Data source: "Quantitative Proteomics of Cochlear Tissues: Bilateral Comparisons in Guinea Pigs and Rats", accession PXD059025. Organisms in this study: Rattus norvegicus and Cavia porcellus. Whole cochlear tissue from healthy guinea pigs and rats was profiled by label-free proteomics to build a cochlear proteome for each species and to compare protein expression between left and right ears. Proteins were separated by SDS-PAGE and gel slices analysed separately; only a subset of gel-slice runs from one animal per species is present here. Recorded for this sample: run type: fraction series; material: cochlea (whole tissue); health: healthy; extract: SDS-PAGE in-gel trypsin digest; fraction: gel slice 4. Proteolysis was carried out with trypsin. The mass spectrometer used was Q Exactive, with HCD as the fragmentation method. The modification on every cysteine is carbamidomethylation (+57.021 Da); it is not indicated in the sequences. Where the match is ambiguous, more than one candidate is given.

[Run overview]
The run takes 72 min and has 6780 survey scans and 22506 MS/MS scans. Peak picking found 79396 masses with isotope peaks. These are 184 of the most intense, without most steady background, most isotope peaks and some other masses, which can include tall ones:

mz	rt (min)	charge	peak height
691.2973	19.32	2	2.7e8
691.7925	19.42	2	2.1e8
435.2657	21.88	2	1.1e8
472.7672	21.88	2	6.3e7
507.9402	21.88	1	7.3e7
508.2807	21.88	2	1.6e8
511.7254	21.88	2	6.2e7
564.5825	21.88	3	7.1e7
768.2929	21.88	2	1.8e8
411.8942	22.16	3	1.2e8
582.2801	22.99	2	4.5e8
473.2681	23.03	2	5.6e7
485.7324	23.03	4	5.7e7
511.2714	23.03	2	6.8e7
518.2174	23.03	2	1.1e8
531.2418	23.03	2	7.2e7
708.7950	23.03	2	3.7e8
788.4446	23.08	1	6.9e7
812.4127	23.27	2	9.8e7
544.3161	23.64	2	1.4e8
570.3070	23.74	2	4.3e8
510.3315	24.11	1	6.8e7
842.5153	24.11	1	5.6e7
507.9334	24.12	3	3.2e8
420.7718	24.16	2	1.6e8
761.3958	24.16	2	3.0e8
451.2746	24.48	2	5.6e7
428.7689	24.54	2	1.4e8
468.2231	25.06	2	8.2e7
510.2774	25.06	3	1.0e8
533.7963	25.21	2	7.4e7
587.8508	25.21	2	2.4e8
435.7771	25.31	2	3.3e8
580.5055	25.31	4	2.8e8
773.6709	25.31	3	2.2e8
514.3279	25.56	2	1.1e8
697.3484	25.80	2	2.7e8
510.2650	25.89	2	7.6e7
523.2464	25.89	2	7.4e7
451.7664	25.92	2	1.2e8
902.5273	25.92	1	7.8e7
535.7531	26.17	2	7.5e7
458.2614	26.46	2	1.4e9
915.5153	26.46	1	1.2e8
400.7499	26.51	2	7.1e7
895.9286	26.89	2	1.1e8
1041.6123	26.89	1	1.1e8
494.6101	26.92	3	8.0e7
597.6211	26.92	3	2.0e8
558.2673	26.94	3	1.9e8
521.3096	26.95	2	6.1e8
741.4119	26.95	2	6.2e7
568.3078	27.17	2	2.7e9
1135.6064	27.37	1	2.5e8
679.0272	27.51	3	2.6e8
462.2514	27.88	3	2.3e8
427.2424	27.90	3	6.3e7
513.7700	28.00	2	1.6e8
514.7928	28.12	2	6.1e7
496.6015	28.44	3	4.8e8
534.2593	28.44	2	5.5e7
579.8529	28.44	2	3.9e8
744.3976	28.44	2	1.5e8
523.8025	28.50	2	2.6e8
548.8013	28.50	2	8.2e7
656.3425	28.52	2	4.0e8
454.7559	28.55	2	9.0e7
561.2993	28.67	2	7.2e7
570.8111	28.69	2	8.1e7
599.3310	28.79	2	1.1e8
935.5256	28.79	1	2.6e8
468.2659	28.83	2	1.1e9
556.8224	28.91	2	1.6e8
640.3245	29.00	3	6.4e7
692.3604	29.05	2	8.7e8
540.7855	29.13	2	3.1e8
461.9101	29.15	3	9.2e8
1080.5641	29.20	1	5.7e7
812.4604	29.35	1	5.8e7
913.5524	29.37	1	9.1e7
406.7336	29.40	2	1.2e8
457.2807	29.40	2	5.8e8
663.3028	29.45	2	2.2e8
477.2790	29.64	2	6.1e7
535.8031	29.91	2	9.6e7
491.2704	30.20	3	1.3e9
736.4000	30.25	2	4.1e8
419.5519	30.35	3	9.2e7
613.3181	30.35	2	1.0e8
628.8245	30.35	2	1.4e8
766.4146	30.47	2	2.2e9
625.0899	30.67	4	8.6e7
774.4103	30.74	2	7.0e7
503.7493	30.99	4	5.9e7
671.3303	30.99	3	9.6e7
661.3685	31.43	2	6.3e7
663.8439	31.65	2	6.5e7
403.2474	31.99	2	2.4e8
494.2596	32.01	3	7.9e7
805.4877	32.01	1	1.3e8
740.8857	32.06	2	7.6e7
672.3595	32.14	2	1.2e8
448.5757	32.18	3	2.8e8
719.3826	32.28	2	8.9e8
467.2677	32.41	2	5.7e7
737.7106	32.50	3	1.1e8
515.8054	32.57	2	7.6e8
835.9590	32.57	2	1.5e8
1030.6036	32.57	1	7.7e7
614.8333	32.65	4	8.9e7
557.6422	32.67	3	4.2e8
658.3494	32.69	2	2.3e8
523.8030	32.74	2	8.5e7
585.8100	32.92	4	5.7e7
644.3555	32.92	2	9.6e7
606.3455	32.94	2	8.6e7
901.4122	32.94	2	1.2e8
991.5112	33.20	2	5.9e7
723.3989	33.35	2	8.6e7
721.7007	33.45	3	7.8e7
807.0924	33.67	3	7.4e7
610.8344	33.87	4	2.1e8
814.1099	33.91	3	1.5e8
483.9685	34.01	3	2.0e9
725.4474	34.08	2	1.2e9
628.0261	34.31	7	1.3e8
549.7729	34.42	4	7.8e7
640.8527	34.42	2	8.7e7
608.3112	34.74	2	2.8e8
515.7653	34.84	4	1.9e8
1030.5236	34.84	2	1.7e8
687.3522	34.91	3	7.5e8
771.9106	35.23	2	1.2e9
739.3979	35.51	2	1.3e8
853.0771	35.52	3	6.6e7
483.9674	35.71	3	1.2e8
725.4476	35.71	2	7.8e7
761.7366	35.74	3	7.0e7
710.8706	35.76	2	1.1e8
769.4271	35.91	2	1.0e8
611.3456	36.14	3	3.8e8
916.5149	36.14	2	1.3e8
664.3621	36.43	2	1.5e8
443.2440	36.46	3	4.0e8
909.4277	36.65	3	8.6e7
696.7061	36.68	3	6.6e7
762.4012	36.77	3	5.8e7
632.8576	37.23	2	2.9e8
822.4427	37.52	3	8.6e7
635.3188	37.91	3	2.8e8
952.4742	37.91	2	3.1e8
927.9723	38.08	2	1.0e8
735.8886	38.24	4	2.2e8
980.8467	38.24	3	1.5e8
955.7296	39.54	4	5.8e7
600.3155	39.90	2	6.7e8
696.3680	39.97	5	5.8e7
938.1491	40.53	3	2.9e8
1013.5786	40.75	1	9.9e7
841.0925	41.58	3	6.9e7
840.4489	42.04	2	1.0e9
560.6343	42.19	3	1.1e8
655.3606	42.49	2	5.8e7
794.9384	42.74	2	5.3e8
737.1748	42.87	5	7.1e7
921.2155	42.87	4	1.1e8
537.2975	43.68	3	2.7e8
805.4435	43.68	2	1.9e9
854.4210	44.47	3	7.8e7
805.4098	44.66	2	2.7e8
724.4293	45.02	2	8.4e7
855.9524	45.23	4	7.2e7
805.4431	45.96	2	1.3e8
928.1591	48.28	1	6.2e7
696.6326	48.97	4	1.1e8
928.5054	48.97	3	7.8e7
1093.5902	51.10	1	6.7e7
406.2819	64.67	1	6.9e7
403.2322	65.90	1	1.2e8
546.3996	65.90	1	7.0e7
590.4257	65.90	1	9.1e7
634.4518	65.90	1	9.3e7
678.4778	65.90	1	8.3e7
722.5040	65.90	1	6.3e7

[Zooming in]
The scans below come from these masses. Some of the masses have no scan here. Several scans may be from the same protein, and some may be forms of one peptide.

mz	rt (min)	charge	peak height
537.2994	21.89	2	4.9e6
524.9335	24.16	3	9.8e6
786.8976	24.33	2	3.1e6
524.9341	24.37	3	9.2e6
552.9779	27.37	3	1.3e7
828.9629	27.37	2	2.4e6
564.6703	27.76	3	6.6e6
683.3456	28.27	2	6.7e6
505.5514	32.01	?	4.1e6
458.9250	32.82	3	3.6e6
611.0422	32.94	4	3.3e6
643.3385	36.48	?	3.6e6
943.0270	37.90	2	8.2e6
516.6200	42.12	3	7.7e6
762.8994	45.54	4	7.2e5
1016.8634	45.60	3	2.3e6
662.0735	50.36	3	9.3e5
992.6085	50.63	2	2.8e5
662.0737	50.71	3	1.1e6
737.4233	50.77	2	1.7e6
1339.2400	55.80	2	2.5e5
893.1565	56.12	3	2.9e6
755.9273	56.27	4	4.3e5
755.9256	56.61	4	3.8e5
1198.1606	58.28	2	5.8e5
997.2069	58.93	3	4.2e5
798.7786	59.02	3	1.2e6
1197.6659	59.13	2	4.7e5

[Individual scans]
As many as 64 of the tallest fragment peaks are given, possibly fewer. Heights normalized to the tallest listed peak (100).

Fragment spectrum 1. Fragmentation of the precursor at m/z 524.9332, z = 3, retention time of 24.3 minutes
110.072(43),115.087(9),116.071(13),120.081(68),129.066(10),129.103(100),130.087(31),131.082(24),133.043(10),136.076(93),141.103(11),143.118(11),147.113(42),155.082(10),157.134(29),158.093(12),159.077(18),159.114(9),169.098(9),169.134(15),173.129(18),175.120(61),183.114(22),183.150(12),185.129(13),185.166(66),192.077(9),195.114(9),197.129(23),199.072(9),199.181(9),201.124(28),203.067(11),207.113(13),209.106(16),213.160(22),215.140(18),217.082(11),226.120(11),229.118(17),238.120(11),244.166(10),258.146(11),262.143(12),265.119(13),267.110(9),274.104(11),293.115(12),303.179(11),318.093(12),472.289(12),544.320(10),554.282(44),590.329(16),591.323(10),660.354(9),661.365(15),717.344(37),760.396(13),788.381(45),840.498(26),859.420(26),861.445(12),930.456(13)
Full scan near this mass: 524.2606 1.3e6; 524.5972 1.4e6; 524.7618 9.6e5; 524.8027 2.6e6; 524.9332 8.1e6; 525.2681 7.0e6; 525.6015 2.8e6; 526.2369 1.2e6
Potential peptides:
1. IVLDSDAAAYGGHQR: 99%
Source protein: 1,4-alpha-glucan-branching enzyme (GBE1, H0V7G5)
Fragment annotation:
110.072 → H immonium
136.076 → Y immonium
158.093 → y1-NH3
175.120 → y1
185.166 → a2
213.160 → b2
274.104 → int. SDA
303.179 → y2
318.093 → int. DSD
554.282 → y5
717.344 → y6
788.381 → y7
859.420 → y8
930.456 → y9

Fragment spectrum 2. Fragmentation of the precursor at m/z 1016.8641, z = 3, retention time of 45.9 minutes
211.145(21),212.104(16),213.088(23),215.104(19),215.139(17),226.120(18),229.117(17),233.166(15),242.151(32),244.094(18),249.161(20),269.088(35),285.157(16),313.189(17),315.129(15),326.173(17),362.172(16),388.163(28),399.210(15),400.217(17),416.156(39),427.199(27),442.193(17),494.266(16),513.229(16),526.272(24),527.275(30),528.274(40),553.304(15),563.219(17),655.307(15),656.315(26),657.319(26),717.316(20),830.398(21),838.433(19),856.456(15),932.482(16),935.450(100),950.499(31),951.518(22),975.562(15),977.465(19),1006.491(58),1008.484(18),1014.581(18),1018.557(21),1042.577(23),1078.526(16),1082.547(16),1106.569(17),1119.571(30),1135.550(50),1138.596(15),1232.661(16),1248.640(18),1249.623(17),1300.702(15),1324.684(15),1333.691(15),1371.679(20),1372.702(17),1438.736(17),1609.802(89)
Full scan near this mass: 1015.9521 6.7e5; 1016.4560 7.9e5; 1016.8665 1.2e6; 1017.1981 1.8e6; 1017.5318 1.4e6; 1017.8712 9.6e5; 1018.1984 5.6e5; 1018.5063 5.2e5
Potential peptides:
1. AAVAASGLNTLLEGDGQFTLLAPTNEAFEK: 90%
Source protein: Transforming growth factor-beta-induced protein ig-h3 (TGFBI, H0V5Z2)
Fragment annotation:
242.151 → b3
285.157 → int. GLN
313.189 → b4
315.129 → int. NEA
442.193 → int. PTNE
494.266 → y4
513.229 → int. PTNEA
528.274 → b7
856.456 → b10
935.450 → y8
951.518 → b11-H2O
1006.491 → y9
1119.571 → y10
1232.661 → y11
1333.691 → y12

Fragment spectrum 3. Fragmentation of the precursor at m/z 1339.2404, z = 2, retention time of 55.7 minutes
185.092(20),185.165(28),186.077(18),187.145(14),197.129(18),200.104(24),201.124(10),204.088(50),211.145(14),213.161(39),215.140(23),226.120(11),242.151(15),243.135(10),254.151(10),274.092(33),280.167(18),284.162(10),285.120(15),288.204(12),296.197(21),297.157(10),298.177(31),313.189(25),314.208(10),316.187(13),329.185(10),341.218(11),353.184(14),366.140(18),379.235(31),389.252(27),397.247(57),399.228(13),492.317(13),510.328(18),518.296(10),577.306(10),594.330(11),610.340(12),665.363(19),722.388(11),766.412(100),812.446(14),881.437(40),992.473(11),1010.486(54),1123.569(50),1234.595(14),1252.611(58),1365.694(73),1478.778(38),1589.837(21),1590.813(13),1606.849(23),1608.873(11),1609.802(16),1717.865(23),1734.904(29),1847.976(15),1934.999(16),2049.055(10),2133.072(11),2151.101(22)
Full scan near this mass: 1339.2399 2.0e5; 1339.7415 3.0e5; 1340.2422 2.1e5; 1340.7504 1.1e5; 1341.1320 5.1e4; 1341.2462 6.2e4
Potential peptides:
1. VITTITNSIQQIIEIEDTFETLR: 90%
Source protein: Transforming growth factor-beta-induced protein ig-h3 (TGFBI, H0V5Z2)
Fragment annotation:
185.165 → a2
187.145 → int. IT-CO
197.129 → int. IT-H2O
201.124 → int. SI
213.161 → b2
215.140 → int. IT
242.151 → int. IQ
243.135 → int. IE
288.204 → y2
296.197 → b3-H2O
298.177 → int. ITT-H2O
314.208 → b3
316.187 → int. ITT
329.185 → int. ITN
389.252 → y3
397.247 → b4-H2O
510.328 → b5-H2O
518.296 → y4
665.363 → y5
766.412 → y6
812.446 → b8-H2O
881.437 → y7
992.473 → y8-H2O
1010.486 → y8
1123.569 → y9
1234.595 → y10-H2O
1252.611 → y10
1365.694 → y11
1478.778 → y12
1606.849 → y13
1717.865 → y14-NH3
1734.904 → y14
1847.976 → y15
1934.999 → y16
2049.055 → y17
2133.072 → y18-NH3

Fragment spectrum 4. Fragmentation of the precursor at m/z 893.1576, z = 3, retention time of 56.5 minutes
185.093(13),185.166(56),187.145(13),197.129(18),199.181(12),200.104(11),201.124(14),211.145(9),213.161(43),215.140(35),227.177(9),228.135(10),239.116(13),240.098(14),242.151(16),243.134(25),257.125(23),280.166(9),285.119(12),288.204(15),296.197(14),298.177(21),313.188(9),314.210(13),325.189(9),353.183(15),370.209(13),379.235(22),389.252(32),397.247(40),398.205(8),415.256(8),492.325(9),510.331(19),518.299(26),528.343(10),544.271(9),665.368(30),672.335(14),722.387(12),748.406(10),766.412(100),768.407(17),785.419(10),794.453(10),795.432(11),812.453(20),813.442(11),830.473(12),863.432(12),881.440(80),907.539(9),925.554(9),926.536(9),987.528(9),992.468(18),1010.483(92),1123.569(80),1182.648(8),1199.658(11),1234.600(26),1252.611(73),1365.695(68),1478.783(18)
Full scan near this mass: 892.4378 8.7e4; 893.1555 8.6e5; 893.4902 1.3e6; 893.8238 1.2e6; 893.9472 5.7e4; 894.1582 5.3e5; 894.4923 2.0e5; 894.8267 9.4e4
Same neutral mass as scan 3, in a different charge state. Shared peaks include that scan's y5, y6, y7, y8, y9, y10, y11 and y12.
Potential peptides:
1. VITTITNSIQQIIEIEDTFETLR: 99%
Source protein: Transforming growth factor-beta-induced protein ig-h3 (TGFBI, H0V5Z2)
Fragment annotation:
185.166 → a2
187.145 → int. IT-CO
197.129 → int. IT-H2O
199.181 → int. II-CO
201.124 → int. SI
213.161 → b2
215.140 → int. IT
227.177 → int. II
242.151 → int. IQ
243.134 → int. IE
257.125 → int. QQ
288.204 → y2
296.197 → b3-H2O
314.210 → b3
370.209 → int. IQQ
389.252 → y3
397.247 → b4-H2O
415.256 → b4
510.331 → b5-H2O
518.299 → y4
528.343 → b5
665.368 → y5
748.406 → y6-H2O
766.412 → y6
812.453 → b8-H2O
813.442 → b8-NH3
830.473 → b8
863.432 → y7-H2O
881.440 → y7
992.468 → y8-H2O
1010.483 → y8
1123.569 → y9
1182.648 → b11-NH3
1199.658 → b11
1234.600 → y10-H2O
1252.611 → y10
1365.695 → y11
1478.783 → y12

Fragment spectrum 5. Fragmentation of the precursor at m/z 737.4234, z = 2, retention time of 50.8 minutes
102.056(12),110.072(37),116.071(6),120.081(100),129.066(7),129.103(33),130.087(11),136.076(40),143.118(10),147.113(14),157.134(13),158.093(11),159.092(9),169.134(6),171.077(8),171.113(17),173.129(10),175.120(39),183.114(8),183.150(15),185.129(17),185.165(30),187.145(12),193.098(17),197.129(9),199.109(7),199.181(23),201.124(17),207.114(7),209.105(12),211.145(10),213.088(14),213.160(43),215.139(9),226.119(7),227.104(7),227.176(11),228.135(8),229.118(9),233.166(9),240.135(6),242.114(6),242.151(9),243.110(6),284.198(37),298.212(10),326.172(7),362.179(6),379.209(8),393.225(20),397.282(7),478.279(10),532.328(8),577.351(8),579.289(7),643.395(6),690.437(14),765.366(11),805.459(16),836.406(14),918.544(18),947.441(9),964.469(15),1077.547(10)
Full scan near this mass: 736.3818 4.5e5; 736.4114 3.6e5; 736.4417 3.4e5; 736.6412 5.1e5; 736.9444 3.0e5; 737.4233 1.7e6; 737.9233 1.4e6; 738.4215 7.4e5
Potential peptides:
1. VLALIQAWADAFR: 98%
Source protein: Target of myb1 like 2 membrane trafficking protein (TOM1L2, A0A286XGA7)
Fragment annotation:
120.081 → F immonium
158.093 → y1-NH3
159.092 → W immonium
175.120 → y1
185.165 → a2
213.160 → b2
284.198 → b3
298.212 → int. LAL
393.225 → y3
397.282 → b4
579.289 → y5
765.366 → y6
836.406 → y7
947.441 → y8-NH3
964.469 → y8
1077.547 → y9

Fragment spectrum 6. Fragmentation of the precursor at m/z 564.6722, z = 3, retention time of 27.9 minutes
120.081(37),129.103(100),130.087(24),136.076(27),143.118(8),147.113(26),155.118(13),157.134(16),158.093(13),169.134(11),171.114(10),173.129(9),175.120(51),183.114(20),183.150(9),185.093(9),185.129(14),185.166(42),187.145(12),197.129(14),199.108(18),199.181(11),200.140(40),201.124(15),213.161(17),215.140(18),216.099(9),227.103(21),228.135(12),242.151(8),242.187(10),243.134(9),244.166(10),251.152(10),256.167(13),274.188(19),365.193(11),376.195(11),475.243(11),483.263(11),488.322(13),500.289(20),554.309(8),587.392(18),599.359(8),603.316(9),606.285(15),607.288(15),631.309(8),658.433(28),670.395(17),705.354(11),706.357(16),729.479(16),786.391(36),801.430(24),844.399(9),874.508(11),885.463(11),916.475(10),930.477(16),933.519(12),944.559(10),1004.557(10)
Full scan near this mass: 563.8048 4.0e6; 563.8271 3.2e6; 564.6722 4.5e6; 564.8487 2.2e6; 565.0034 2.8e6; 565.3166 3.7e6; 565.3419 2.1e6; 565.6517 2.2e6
Potential peptides:
1. NLLLNHIVKDQVASK: 60%
Source protein: Transforming growth factor-beta-induced protein ig-h3 (TGFBI, H0V5Z2), if the peptide is right
Fragment annotation:
129.103 → y1-H2O
130.087 → y1-NH3
147.113 → y1
200.140 → a2
228.135 → b2
554.309 → y10-NH3^2+
874.508 → y8

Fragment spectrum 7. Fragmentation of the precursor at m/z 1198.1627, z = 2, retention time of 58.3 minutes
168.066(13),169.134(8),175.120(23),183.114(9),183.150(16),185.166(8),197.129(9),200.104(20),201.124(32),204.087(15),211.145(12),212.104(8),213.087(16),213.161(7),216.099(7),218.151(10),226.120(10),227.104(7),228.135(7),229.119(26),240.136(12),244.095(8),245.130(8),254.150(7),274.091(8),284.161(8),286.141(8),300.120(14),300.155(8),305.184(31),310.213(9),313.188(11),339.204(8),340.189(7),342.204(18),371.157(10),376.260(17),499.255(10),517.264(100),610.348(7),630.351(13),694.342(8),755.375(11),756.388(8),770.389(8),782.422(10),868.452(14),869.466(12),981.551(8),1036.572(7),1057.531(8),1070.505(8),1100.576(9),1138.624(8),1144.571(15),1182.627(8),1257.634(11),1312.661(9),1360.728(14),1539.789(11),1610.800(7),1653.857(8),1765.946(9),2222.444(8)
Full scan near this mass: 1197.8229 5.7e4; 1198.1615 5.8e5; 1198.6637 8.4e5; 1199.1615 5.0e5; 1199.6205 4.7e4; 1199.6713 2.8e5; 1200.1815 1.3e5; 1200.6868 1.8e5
Potential peptides:
1. DILATN[Deamidated]GVIHFIDELLIPDSAK: 75%
Source protein: Transforming growth factor-beta-induced protein ig-h3 (TGFBI, H0V5Z2), if the peptide is right
Fragment annotation:
201.124 → a2
218.151 → y2
229.119 → b2
300.120 → int. PDS
305.184 → y3
342.204 → b3
371.157 → int. PDSA
499.255 → y5-H2O
517.264 → y5
630.351 → y6
770.389 → b14^2+
1100.576 → y10
1182.627 → b11
1360.728 → y12
1539.789 → b14
1765.946 → b16

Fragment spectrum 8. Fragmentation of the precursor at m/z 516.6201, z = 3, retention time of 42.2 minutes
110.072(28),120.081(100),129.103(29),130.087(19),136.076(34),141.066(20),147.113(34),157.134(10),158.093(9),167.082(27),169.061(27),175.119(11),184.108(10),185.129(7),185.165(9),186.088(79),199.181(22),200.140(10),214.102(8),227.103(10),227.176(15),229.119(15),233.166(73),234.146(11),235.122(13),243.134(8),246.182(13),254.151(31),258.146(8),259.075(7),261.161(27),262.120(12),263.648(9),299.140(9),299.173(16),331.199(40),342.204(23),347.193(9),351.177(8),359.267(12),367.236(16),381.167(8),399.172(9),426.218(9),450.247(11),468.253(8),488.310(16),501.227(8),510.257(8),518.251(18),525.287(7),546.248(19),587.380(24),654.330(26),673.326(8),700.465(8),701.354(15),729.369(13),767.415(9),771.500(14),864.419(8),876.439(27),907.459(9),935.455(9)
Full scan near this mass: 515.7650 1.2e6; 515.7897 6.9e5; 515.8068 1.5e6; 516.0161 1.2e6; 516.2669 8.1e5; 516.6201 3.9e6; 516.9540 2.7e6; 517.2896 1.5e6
Potential peptides:
1. ANLLFIFNFHPSK: 99%
Source protein: 1,4-alpha-glucan-branching enzyme (GBE1, H0V7G5)
Fragment annotation:
110.072 → H immonium
120.081 → F immonium
129.103 → y1-H2O
130.087 → y1-NH3
147.113 → y1
158.093 → a2
169.061 → b2-NH3
186.088 → b2
234.146 → y2
299.173 → b3
331.199 → y3
450.247 → y4-H2O
546.248 → int. FNFH
729.369 → y6
876.439 → y7
Likely interfering peptide: QMALVELVK (2+), giving y2 246.182, y3 359.267, y4 488.310, y5 587.380, y6 700.465, y7 771.500

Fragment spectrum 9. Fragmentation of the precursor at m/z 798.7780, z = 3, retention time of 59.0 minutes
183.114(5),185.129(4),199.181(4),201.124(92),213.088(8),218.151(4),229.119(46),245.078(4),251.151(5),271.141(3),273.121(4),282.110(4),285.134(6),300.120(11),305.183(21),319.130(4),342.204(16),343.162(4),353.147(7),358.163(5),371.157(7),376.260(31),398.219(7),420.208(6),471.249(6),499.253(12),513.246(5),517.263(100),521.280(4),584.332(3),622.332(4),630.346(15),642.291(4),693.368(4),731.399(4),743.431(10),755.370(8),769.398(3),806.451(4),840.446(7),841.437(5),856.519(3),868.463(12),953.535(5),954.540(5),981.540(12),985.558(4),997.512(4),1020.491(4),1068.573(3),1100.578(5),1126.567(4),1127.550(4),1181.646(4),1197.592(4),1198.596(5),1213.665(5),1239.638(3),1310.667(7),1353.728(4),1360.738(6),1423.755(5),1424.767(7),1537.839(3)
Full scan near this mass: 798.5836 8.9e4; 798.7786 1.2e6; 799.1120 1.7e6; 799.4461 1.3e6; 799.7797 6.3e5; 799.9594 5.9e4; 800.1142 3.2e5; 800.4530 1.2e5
Potential peptides:
1. DILATNGVIHFIDELLIPDSAK: 99%
Source protein: Transforming growth factor-beta-induced protein ig-h3 (TGFBI, H0V5Z2)
Fragment annotation:
185.129 → int. LA
201.124 → a2
213.088 → int. PD
218.151 → y2
229.119 → b2
245.078 → int. DE
251.151 → int. IH
271.141 → int. NGV
273.121 → int. TNG
282.110 → int. PDS-H2O
285.134 → int. HF
300.120 → int. PDS
305.183 → y3
342.204 → b3
358.163 → int. IDE
371.157 → int. PDSA
398.219 → int. IHF
420.208 → y4
471.249 → int. IDEL
499.253 → y5-H2O
513.246 → int. HFID
517.263 → y5
630.346 → y6
743.431 → y7
856.519 → y8
985.558 → y9
1100.578 → y10
1181.646 → b11
1213.665 → y11
1360.738 → y12

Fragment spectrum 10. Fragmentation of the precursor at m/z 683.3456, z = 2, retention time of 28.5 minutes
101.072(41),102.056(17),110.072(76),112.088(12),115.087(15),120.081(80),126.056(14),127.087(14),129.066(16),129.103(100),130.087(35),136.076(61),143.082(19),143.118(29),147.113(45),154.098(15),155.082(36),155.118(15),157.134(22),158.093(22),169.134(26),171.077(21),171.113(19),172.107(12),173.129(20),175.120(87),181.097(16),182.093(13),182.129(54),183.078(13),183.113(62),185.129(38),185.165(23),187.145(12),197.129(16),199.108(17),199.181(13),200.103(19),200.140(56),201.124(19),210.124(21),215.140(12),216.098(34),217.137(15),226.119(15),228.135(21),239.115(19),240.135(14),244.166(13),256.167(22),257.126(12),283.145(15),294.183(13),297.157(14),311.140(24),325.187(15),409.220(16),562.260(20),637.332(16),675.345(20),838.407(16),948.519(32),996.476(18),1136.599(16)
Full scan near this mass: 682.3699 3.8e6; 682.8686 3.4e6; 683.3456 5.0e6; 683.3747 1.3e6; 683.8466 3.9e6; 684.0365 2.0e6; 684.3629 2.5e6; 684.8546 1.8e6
Potential peptides:
1. QAGLSAYLSGNER: 99%
Source protein: Transforming growth factor-beta-induced protein ig-h3 (TGFBI, H0V5Z2)
Fragment annotation:
101.072 → a1
102.056 → E immonium
112.088 → R-NH3 immonium
136.076 → Y immonium
158.093 → y1-NH3
172.107 → a2
175.120 → y1
182.093 → b2-H2O
183.078 → b2-NH3
200.103 → b2
239.115 → b3-H2O
257.126 → b3
562.260 → y5
675.345 → y6
838.407 → y7
996.476 → y9

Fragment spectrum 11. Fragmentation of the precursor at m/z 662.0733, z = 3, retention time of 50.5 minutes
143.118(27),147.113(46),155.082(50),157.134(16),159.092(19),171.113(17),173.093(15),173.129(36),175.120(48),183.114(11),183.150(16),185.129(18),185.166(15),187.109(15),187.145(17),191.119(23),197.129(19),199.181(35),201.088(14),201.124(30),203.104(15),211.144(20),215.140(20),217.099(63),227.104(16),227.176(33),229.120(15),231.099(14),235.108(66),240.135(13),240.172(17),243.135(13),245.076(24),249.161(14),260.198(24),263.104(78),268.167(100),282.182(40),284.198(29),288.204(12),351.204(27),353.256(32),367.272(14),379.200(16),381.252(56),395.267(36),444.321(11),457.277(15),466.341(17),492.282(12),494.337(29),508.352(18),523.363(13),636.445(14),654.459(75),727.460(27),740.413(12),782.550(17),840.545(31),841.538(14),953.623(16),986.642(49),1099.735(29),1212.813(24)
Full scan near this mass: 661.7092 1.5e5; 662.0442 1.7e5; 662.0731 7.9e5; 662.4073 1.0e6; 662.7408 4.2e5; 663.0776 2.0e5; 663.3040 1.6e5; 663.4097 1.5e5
Potential peptides:
1. FDEPGLILIGFKPLALLK: 99%
Source protein: X-ray repair cross-complementing protein 6 (XRCC6, H0V143)
Fragment annotation:
147.113 → y1
187.145 → y3^2+
235.108 → a2
260.198 → y2
263.104 → b2
268.167 → int. PGL
282.182 → int. PLA
284.198 → int. GLI
381.252 → int. PGLI
395.267 → int. PLAL
444.321 → y4
494.337 → int. PGLIL
508.352 → int. PLALL
654.459 → y6
782.550 → y7
986.642 → y9
1099.735 → y10
1212.813 → y11

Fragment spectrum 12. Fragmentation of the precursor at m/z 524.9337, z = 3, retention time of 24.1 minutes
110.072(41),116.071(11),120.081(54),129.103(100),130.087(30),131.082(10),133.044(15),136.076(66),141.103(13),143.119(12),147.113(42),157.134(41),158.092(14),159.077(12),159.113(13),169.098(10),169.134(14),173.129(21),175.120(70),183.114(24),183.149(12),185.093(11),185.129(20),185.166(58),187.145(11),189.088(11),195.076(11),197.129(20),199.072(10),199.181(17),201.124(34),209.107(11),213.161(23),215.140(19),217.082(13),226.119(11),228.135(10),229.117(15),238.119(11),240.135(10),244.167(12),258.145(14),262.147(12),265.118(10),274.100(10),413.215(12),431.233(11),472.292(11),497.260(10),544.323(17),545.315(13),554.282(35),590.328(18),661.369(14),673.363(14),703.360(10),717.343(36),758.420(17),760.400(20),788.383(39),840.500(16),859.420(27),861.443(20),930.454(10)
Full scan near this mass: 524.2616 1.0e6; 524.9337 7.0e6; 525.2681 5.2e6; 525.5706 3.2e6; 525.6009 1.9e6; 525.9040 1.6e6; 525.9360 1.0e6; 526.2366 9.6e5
Same precursor as scan 1 and at about the same time. Shared peaks include that scan's b2, y1, y5, y6, y7, y8 and y9.
Potential peptides:
1. IVLDSDAAAYGGHQR: 99%
Source protein: 1,4-alpha-glucan-branching enzyme (GBE1, H0V7G5)
Fragment annotation:
110.072 → H immonium
136.076 → Y immonium
158.092 → y1-NH3
175.120 → y1
185.166 → a2
213.161 → b2
497.260 → y4
554.282 → y5
717.343 → y6
788.383 → y7
859.420 → y8
930.454 → y9

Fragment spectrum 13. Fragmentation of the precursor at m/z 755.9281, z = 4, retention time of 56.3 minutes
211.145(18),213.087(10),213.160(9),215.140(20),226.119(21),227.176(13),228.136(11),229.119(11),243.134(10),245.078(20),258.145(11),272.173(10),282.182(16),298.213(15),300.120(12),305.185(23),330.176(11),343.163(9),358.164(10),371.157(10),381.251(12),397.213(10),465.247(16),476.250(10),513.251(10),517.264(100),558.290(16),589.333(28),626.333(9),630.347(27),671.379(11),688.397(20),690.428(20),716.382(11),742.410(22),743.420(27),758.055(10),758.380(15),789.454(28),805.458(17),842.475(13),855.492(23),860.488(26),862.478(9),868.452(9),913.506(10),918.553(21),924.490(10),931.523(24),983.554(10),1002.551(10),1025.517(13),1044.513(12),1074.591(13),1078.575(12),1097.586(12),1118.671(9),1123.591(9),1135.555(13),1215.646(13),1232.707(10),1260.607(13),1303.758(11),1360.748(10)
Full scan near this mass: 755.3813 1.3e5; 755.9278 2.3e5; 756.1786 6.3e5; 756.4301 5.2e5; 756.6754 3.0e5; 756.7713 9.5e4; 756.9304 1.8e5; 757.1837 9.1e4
Against scan 9, this peptide measures about 626.37 Da heavier. Shared peaks include that scan's y3, y5, y6, y7 and y12. Moved by the same mass: that scan's b2 to 855.492 (b8 here).
Potential peptides:
1. AIISNKDILATNGVIHFIDELLIPDSAK: 90%
Source protein: Transforming growth factor-beta-induced protein ig-h3 (TGFBI, H0V5Z2)
Fragment annotation:
298.213 → b3
300.120 → int. PDS
305.185 → y3
330.176 → int. SNK
358.164 → int. IDE
371.157 → int. PDSA
513.251 → int. HFID
517.264 → y5
630.347 → y6
742.410 → b7
743.420 → y7
855.492 → b8
1074.591 → b20-NH3^2+
1360.748 → y12

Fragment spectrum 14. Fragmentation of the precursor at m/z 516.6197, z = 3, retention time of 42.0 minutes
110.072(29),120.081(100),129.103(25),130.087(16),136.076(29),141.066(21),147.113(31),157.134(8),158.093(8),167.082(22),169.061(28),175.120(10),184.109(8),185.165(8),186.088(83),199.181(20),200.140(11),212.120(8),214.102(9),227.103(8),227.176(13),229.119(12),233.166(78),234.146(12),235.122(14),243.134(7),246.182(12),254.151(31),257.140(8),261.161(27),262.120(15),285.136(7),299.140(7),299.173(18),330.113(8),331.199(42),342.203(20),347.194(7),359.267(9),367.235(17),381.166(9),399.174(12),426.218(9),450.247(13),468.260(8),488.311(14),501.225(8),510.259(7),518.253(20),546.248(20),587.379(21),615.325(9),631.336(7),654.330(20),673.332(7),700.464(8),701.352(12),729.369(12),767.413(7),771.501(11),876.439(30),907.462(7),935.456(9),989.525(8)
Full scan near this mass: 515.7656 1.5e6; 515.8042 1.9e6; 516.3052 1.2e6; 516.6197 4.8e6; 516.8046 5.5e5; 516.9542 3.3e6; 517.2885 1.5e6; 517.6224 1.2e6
Same precursor as scan 8 and at about the same time. Shared peaks include that scan's b2, b3, y1, y2, y3, y6 and y7.
Potential peptides:
1. ANLLFIFNFHPSK: 99%
Source protein: 1,4-alpha-glucan-branching enzyme (GBE1, H0V7G5)
Fragment annotation:
110.072 → H immonium
120.081 → F immonium
129.103 → y1-H2O
130.087 → y1-NH3
147.113 → y1
158.093 → a2
169.061 → b2-NH3
186.088 → b2
234.146 → y2
299.173 → b3
331.199 → y3
450.247 → y4-H2O
468.260 → y4
546.248 → int. FNFH
615.325 → y5
729.369 → y6
876.439 → y7
989.525 → y8
Likely interfering peptide: QMALVELVK (2+), giving y2 246.182, y3 359.267, y4 488.311, y5 587.379, y6 700.464, y7 771.501

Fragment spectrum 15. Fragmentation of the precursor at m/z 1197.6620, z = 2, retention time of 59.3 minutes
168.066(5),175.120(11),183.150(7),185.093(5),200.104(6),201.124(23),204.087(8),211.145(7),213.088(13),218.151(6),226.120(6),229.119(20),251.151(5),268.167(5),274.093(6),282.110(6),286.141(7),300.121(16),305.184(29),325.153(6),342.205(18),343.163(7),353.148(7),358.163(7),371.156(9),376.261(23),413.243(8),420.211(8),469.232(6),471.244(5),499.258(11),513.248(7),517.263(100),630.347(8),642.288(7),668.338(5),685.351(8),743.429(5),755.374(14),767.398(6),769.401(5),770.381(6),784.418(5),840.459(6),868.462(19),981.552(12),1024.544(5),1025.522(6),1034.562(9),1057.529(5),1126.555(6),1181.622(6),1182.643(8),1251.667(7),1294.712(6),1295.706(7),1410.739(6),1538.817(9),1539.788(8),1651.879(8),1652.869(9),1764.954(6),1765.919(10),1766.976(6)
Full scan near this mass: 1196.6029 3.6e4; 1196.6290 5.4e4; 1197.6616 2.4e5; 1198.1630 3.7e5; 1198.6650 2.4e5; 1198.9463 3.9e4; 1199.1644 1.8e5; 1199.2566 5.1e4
The same neutral mass as scan 9, in a different charge state and at about the same time. Recurring here: scan 9's b3, b11, y2, y3, y4, y5, y6 and y7.
Potential peptides:
1. DILATNGVIHFIDELLIPDSAK: 99%
Source protein: Transforming growth factor-beta-induced protein ig-h3 (TGFBI, H0V5Z2)
Fragment annotation:
183.150 → int. IP-CO
185.093 → int. PD-CO
201.124 → a2
211.145 → int. IP
213.088 → int. PD
218.151 → y2
229.119 → b2
251.151 → int. IH
282.110 → int. PDS-H2O
300.121 → int. PDS
305.184 → y3
342.205 → b3
358.163 → int. IDE
371.156 → int. PDSA
413.243 → b4
420.211 → y4
471.244 → int. IDEL
499.258 → y5-H2O
513.248 → int. HFID
517.263 → y5
630.347 → y6
668.338 → b7-NH3
685.351 → b7
743.429 → y7
767.398 → b8-NH3
784.418 → b8
1034.562 → b10
1181.622 → b11
1294.712 → b12
1295.706 → b12 M+1
1651.879 → b15
1652.869 → b15 M+1
1764.954 → b16
1766.976 → y16

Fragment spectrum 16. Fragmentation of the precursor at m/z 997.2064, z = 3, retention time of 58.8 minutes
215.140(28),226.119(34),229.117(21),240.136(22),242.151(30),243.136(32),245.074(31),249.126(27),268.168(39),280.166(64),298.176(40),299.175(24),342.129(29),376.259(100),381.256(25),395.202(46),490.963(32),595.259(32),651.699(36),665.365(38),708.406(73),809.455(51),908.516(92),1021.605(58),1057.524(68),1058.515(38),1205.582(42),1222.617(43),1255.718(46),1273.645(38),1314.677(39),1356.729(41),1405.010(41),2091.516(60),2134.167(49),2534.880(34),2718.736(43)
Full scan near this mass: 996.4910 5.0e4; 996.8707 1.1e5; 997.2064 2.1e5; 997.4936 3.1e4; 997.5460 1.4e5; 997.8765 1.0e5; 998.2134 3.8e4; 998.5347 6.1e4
Potential peptides:
1. VIHSDLQGGNNSPVTLTAYIVTSLLGYR at M+1: 80%
Source protein: CD109 antigen (CD109, H0VAE7), if the peptide is right
Fragment annotation:
280.166 → int. PVT-H2O
298.176 → int. PVT
395.202 → y3
665.365 → b6
708.406 → y6
809.455 → y7
908.516 → y8
1021.605 → y9
1255.718 → y11
1356.729 → y12

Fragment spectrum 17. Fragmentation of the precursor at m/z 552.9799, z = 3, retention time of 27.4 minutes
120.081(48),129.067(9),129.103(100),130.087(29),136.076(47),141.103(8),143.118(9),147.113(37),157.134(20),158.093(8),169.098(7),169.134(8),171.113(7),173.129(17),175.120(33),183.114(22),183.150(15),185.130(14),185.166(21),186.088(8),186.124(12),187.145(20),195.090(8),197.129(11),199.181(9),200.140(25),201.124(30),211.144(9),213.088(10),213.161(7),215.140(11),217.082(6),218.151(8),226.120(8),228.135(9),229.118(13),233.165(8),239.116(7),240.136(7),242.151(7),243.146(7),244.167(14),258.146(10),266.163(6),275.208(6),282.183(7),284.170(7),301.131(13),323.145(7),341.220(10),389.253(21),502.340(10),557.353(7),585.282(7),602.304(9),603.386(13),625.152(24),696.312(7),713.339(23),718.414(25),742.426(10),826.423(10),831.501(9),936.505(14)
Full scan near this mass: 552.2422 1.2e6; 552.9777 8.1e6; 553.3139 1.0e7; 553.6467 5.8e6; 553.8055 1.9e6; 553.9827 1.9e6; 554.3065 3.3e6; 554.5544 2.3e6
Potential peptides:
1. NLYHGQILDTLGGKK: 99%
Source protein: Transforming growth factor-beta-induced protein ig-h3 (TGFBI, H0V5Z2)
Fragment annotation:
129.103 → y1-H2O
130.087 → y1-NH3
136.076 → Y immonium
147.113 → y1
200.140 → a2
228.135 → b2
243.146 → int. GGK
275.208 → y2
323.145 → int. HGQ
389.253 → y4
502.340 → y5
585.282 → b5
603.386 → y6
696.312 → b6-NH3
713.339 → b6
718.414 → y7
826.423 → b7
831.501 → y8

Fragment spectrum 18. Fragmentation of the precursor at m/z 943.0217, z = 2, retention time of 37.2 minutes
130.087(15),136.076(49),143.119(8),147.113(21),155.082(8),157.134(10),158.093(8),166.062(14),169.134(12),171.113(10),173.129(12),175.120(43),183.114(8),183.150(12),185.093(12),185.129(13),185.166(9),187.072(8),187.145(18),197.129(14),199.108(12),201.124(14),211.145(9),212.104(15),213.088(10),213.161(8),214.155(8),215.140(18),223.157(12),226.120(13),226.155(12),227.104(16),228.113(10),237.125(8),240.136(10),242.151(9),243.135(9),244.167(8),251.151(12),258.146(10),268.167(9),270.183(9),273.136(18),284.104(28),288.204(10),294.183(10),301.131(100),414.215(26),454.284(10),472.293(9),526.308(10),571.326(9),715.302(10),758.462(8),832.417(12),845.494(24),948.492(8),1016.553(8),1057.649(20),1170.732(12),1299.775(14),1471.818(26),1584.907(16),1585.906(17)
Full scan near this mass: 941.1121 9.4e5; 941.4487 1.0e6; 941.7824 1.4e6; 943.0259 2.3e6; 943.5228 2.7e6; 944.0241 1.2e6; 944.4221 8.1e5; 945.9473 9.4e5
Potential peptides:
1. YHIGDEILVSGGIGSLVR: 90%
Source protein: Transforming growth factor-beta-induced protein ig-h3 (TGFBI, H0V5Z2)
Fragment annotation:
136.076 → Y immonium
158.093 → y1-NH3
175.120 → y1
240.136 → int. IGS-H2O
258.146 → int. IGS
273.136 → a2
301.131 → b2
414.215 → b3
715.302 → b6
758.462 → y8
845.494 → y9
1057.649 → y11
1170.732 → y12
1299.775 → y13
1471.818 → y15
1584.907 → y16
1585.906 → y16 M+1

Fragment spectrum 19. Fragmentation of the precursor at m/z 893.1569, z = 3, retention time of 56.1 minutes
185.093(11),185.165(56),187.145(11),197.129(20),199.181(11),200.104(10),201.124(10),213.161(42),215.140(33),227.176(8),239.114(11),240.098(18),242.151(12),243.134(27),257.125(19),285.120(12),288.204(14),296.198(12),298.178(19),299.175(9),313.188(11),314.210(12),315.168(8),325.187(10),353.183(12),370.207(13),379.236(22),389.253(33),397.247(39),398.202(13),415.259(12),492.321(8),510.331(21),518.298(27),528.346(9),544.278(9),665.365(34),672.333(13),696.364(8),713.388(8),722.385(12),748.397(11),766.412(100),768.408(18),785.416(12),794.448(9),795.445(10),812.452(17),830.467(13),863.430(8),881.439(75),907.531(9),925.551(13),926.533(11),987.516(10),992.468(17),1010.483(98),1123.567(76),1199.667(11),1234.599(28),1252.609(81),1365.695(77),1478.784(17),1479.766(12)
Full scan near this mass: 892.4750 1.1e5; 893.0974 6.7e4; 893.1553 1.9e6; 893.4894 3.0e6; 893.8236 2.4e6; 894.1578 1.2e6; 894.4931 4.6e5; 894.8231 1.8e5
Same precursor as scan 4 and at about the same time. The peaks in common include that scan's y5, y6, y7, y8, y9, y10, y11 and y12.
Potential peptides:
1. VITTITNSIQQIIEIEDTFETLR: 99%
Source protein: Transforming growth factor-beta-induced protein ig-h3 (TGFBI, H0V5Z2)
Fragment annotation:
185.165 → a2
187.145 → int. IT-CO
197.129 → int. IT-H2O
199.181 → int. II-CO
201.124 → int. SI
213.161 → b2
215.140 → int. IT
227.176 → int. II
242.151 → int. IQ
243.134 → int. IE
257.125 → int. QQ
288.204 → y2
296.198 → b3-H2O
314.210 → b3
315.168 → int. NSI
370.207 → int. IQQ
389.253 → y3
397.247 → b4-H2O
415.259 → b4
510.331 → b5-H2O
518.298 → y4
528.346 → b5
665.365 → y5
748.397 → y6-H2O
766.412 → y6
812.452 → b8-H2O
830.467 → b8
863.430 → y7-H2O
881.439 → y7
992.468 → y8-H2O
1010.483 → y8
1123.567 → y9
1199.667 → b11
1234.599 → y10-H2O
1252.609 → y10
1365.695 → y11
1478.784 → y12

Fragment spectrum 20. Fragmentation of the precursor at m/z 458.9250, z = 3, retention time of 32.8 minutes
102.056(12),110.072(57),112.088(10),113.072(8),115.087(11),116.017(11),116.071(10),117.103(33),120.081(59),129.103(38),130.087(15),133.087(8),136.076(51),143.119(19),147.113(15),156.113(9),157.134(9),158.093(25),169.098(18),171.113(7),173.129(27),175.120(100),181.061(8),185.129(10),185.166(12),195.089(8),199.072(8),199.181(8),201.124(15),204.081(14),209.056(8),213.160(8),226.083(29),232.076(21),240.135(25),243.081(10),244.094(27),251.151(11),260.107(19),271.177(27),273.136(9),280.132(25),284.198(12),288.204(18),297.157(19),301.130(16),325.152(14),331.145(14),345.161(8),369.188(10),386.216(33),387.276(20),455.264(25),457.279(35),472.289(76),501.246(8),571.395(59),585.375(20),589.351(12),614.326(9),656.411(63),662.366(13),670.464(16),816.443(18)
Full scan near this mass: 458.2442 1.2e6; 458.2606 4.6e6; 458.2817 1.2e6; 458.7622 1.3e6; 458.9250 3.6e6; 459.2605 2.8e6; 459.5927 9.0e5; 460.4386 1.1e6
Potential peptides:
1. HYSLLVYIPNR: 99%
Source protein: 1,4-alpha-glucan-branching enzyme (GBE1, H0V7G5)
Fragment annotation:
110.072 → H immonium
112.088 → R-NH3 immonium
136.076 → Y immonium
158.093 → y1-NH3
175.120 → y1
273.136 → a2
301.130 → b2
369.188 → y3-NH3
386.216 → y3
501.246 → b4
614.326 → b5
662.366 → y5

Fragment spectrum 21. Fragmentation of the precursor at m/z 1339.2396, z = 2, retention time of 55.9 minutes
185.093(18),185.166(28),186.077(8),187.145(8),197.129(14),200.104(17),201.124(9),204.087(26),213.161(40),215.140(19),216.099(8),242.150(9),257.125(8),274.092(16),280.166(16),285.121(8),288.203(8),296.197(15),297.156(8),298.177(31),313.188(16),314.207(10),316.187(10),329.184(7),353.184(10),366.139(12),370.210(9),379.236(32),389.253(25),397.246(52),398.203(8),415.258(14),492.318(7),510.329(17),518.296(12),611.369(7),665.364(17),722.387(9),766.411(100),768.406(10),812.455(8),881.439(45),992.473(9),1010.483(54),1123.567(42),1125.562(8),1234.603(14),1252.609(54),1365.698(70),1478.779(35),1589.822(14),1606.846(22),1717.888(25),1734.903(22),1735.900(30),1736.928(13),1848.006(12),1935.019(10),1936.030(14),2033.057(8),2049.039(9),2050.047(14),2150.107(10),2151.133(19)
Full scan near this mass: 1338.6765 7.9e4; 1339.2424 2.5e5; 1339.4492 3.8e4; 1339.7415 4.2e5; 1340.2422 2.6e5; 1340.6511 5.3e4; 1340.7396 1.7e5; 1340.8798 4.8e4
The same precursor as scan 3 and at about the same time. Shared peaks include that scan's y9, y10, y11, y12, y13, y14, y16 and y17.
Potential peptides:
1. VITTITNSIQQIIEIEDTFETLR: 90%
Source protein: Transforming growth factor-beta-induced protein ig-h3 (TGFBI, H0V5Z2)
Fragment annotation:
185.166 → a2
187.145 → int. IT-CO
197.129 → int. IT-H2O
201.124 → int. SI
213.161 → b2
215.140 → int. IT
216.099 → int. TN
242.150 → int. IQ
257.125 → int. QQ
288.203 → y2
296.197 → b3-H2O
298.177 → int. ITT-H2O
314.207 → b3
316.187 → int. ITT
329.184 → int. ITN
370.210 → int. IQQ
389.253 → y3
397.246 → b4-H2O
415.258 → b4
510.329 → b5-H2O
518.296 → y4
665.364 → y5
766.411 → y6
812.455 → b8-H2O
881.439 → y7
992.473 → y8-H2O
1010.483 → y8
1123.567 → y9
1234.603 → y10-H2O
1252.609 → y10
1365.698 → y11
1478.779 → y12
1589.822 → y13-NH3
1606.846 → y13
1717.888 → y14-NH3
1734.903 → y14
1735.900 → y14 M+1
1935.019 → y16
1936.030 → y16 M+1
2049.039 → y17
2050.047 → y17 M+1
2150.107 → y18

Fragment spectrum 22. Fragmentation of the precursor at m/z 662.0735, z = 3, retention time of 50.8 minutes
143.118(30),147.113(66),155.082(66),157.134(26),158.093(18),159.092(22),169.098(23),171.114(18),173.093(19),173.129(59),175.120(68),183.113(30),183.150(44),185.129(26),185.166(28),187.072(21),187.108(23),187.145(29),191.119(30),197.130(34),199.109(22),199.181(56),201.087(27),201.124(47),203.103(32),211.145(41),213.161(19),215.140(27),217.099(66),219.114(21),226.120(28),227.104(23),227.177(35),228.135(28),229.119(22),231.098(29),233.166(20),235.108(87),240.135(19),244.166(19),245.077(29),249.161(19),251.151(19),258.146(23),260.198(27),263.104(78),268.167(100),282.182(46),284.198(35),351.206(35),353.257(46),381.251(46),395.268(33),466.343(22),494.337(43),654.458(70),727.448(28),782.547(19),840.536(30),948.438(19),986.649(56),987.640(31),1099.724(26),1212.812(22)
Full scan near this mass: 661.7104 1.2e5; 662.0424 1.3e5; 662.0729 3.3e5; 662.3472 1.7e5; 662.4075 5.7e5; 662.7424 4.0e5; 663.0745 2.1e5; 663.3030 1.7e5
The same precursor as scan 11 and at about the same time. Shared peaks include scan 11's y1, y2, y3^2+, y6, y7, y9, y10 and y11.
Potential peptides:
1. FDEPGLILIGFKPLALLK: 99%
Source protein: X-ray repair cross-complementing protein 6 (XRCC6, H0V143)
Fragment annotation:
147.113 → y1
187.145 → y3^2+
235.108 → a2
260.198 → y2
263.104 → b2
268.167 → int. PGL
282.182 → int. PLA
284.198 → int. GLI
381.251 → int. PGLI
395.268 → int. PLAL
494.337 → int. PGLIL
654.458 → y6
782.547 → y7
986.649 → y9
1099.724 → y10
1212.812 → y11

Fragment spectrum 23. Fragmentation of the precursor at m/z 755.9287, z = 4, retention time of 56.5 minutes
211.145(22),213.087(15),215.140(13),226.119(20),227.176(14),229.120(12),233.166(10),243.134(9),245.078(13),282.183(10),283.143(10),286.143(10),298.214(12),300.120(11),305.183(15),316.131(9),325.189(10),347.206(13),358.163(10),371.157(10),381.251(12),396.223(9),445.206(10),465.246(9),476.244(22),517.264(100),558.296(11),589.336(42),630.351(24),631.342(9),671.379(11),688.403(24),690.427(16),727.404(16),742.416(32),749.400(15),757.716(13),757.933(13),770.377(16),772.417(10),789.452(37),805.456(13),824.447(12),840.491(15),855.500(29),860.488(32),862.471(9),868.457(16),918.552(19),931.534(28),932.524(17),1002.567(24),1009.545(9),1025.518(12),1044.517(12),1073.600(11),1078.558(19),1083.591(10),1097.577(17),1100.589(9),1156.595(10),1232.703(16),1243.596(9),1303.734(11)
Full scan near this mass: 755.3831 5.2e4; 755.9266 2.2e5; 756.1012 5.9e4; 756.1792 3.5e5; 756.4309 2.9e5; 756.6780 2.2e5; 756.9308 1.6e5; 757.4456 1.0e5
Same precursor as scan 13 and at about the same time. The peaks in common include scan 13's b3, b7, b8, y3, y5 and y6.
Potential peptides:
1. AIISNKDILATNGVIHFIDELLIPDSAK: 90%
Source protein: Transforming growth factor-beta-induced protein ig-h3 (TGFBI, H0V5Z2)
Fragment annotation:
298.214 → b3
300.120 → int. PDS
305.183 → y3
358.163 → int. IDE
371.157 → int. PDSA
445.206 → int. SNKD
517.264 → y5
630.351 → y6
742.416 → b7
749.400 → y13^2+
855.500 → b8
1009.545 → b19-H2O^2+
1083.591 → y20^2+
1100.589 → y10

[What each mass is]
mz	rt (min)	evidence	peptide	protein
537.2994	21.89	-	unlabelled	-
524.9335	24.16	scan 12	IVLDSDAAAYGGHQR	GBE1
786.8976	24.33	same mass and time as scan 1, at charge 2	IVLDSDAAAYGGHQR	GBE1
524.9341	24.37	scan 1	IVLDSDAAAYGGHQR	GBE1
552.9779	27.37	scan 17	NLYHGQILDTLGGKK	TGFBI
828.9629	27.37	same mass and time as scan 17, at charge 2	NLYHGQILDTLGGKK	TGFBI
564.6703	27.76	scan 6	NLLLNHIVKDQVASK (uncertain)	TGFBI, if the peptide is right
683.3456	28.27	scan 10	QAGLSAYLSGNER	TGFBI
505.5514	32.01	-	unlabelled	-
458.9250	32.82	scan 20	HYSLLVYIPNR	GBE1
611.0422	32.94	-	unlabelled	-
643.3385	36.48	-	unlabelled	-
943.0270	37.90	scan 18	YHIGDEILVSGGIGSLVR	TGFBI
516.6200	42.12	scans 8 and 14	ANLLFIFNFHPSK	GBE1
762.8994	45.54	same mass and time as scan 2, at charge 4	AAVAASGLNTLLEGDGQFTLLAPTNEAFEK	TGFBI
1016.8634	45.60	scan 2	AAVAASGLNTLLEGDGQFTLLAPTNEAFEK	TGFBI
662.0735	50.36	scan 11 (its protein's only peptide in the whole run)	FDEPGLILIGFKPLALLK	XRCC6 (rests on one peptide)
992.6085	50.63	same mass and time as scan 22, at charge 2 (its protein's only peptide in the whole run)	FDEPGLILIGFKPLALLK	XRCC6 (rests on one peptide)
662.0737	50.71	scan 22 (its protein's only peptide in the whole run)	FDEPGLILIGFKPLALLK	XRCC6 (rests on one peptide)
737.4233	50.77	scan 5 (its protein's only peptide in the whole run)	VLALIQAWADAFR	TOM1L2 (rests on one peptide)
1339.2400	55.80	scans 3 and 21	VITTITNSIQQIIEIEDTFETLR	TGFBI
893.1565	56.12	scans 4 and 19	VITTITNSIQQIIEIEDTFETLR	TGFBI
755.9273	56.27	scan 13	AIISNKDILATNGVIHFIDELLIPDSAK	TGFBI
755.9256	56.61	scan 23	AIISNKDILATNGVIHFIDELLIPDSAK	TGFBI
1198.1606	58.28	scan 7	DILATN[Deamidated]GVIHFIDELLIPDSAK (uncertain)	TGFBI, if the peptide is right
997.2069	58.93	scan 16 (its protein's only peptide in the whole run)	VIHSDLQGGNNSPVTLTAYIVTSLLGYR at M+1 (uncertain)	CD109, if the peptide is right (rests on one peptide)
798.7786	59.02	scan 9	DILATNGVIHFIDELLIPDSAK	TGFBI
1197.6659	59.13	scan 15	DILATNGVIHFIDELLIPDSAK	TGFBI

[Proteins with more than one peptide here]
- Scans 1, 8, 12, 14 and 20: 3 peptides of 1,4-alpha-glucan-branching enzyme (GBE1, H0V7G5). These scans cover residues 586-598, 614-628 and 646-656 of its 668 residues.
- Scans 2, 3, 4, 9, 10, 13, 15, 17, 18, 19, 21 and 23: 7 peptides of Transforming growth factor-beta-induced protein ig-h3 (TGFBI, H0V5Z2). These scans cover residues 235-287, 350-377, 397-409, 448-462 and 571-588 of its 683 residues. Scans 6 and 7 may belong here too.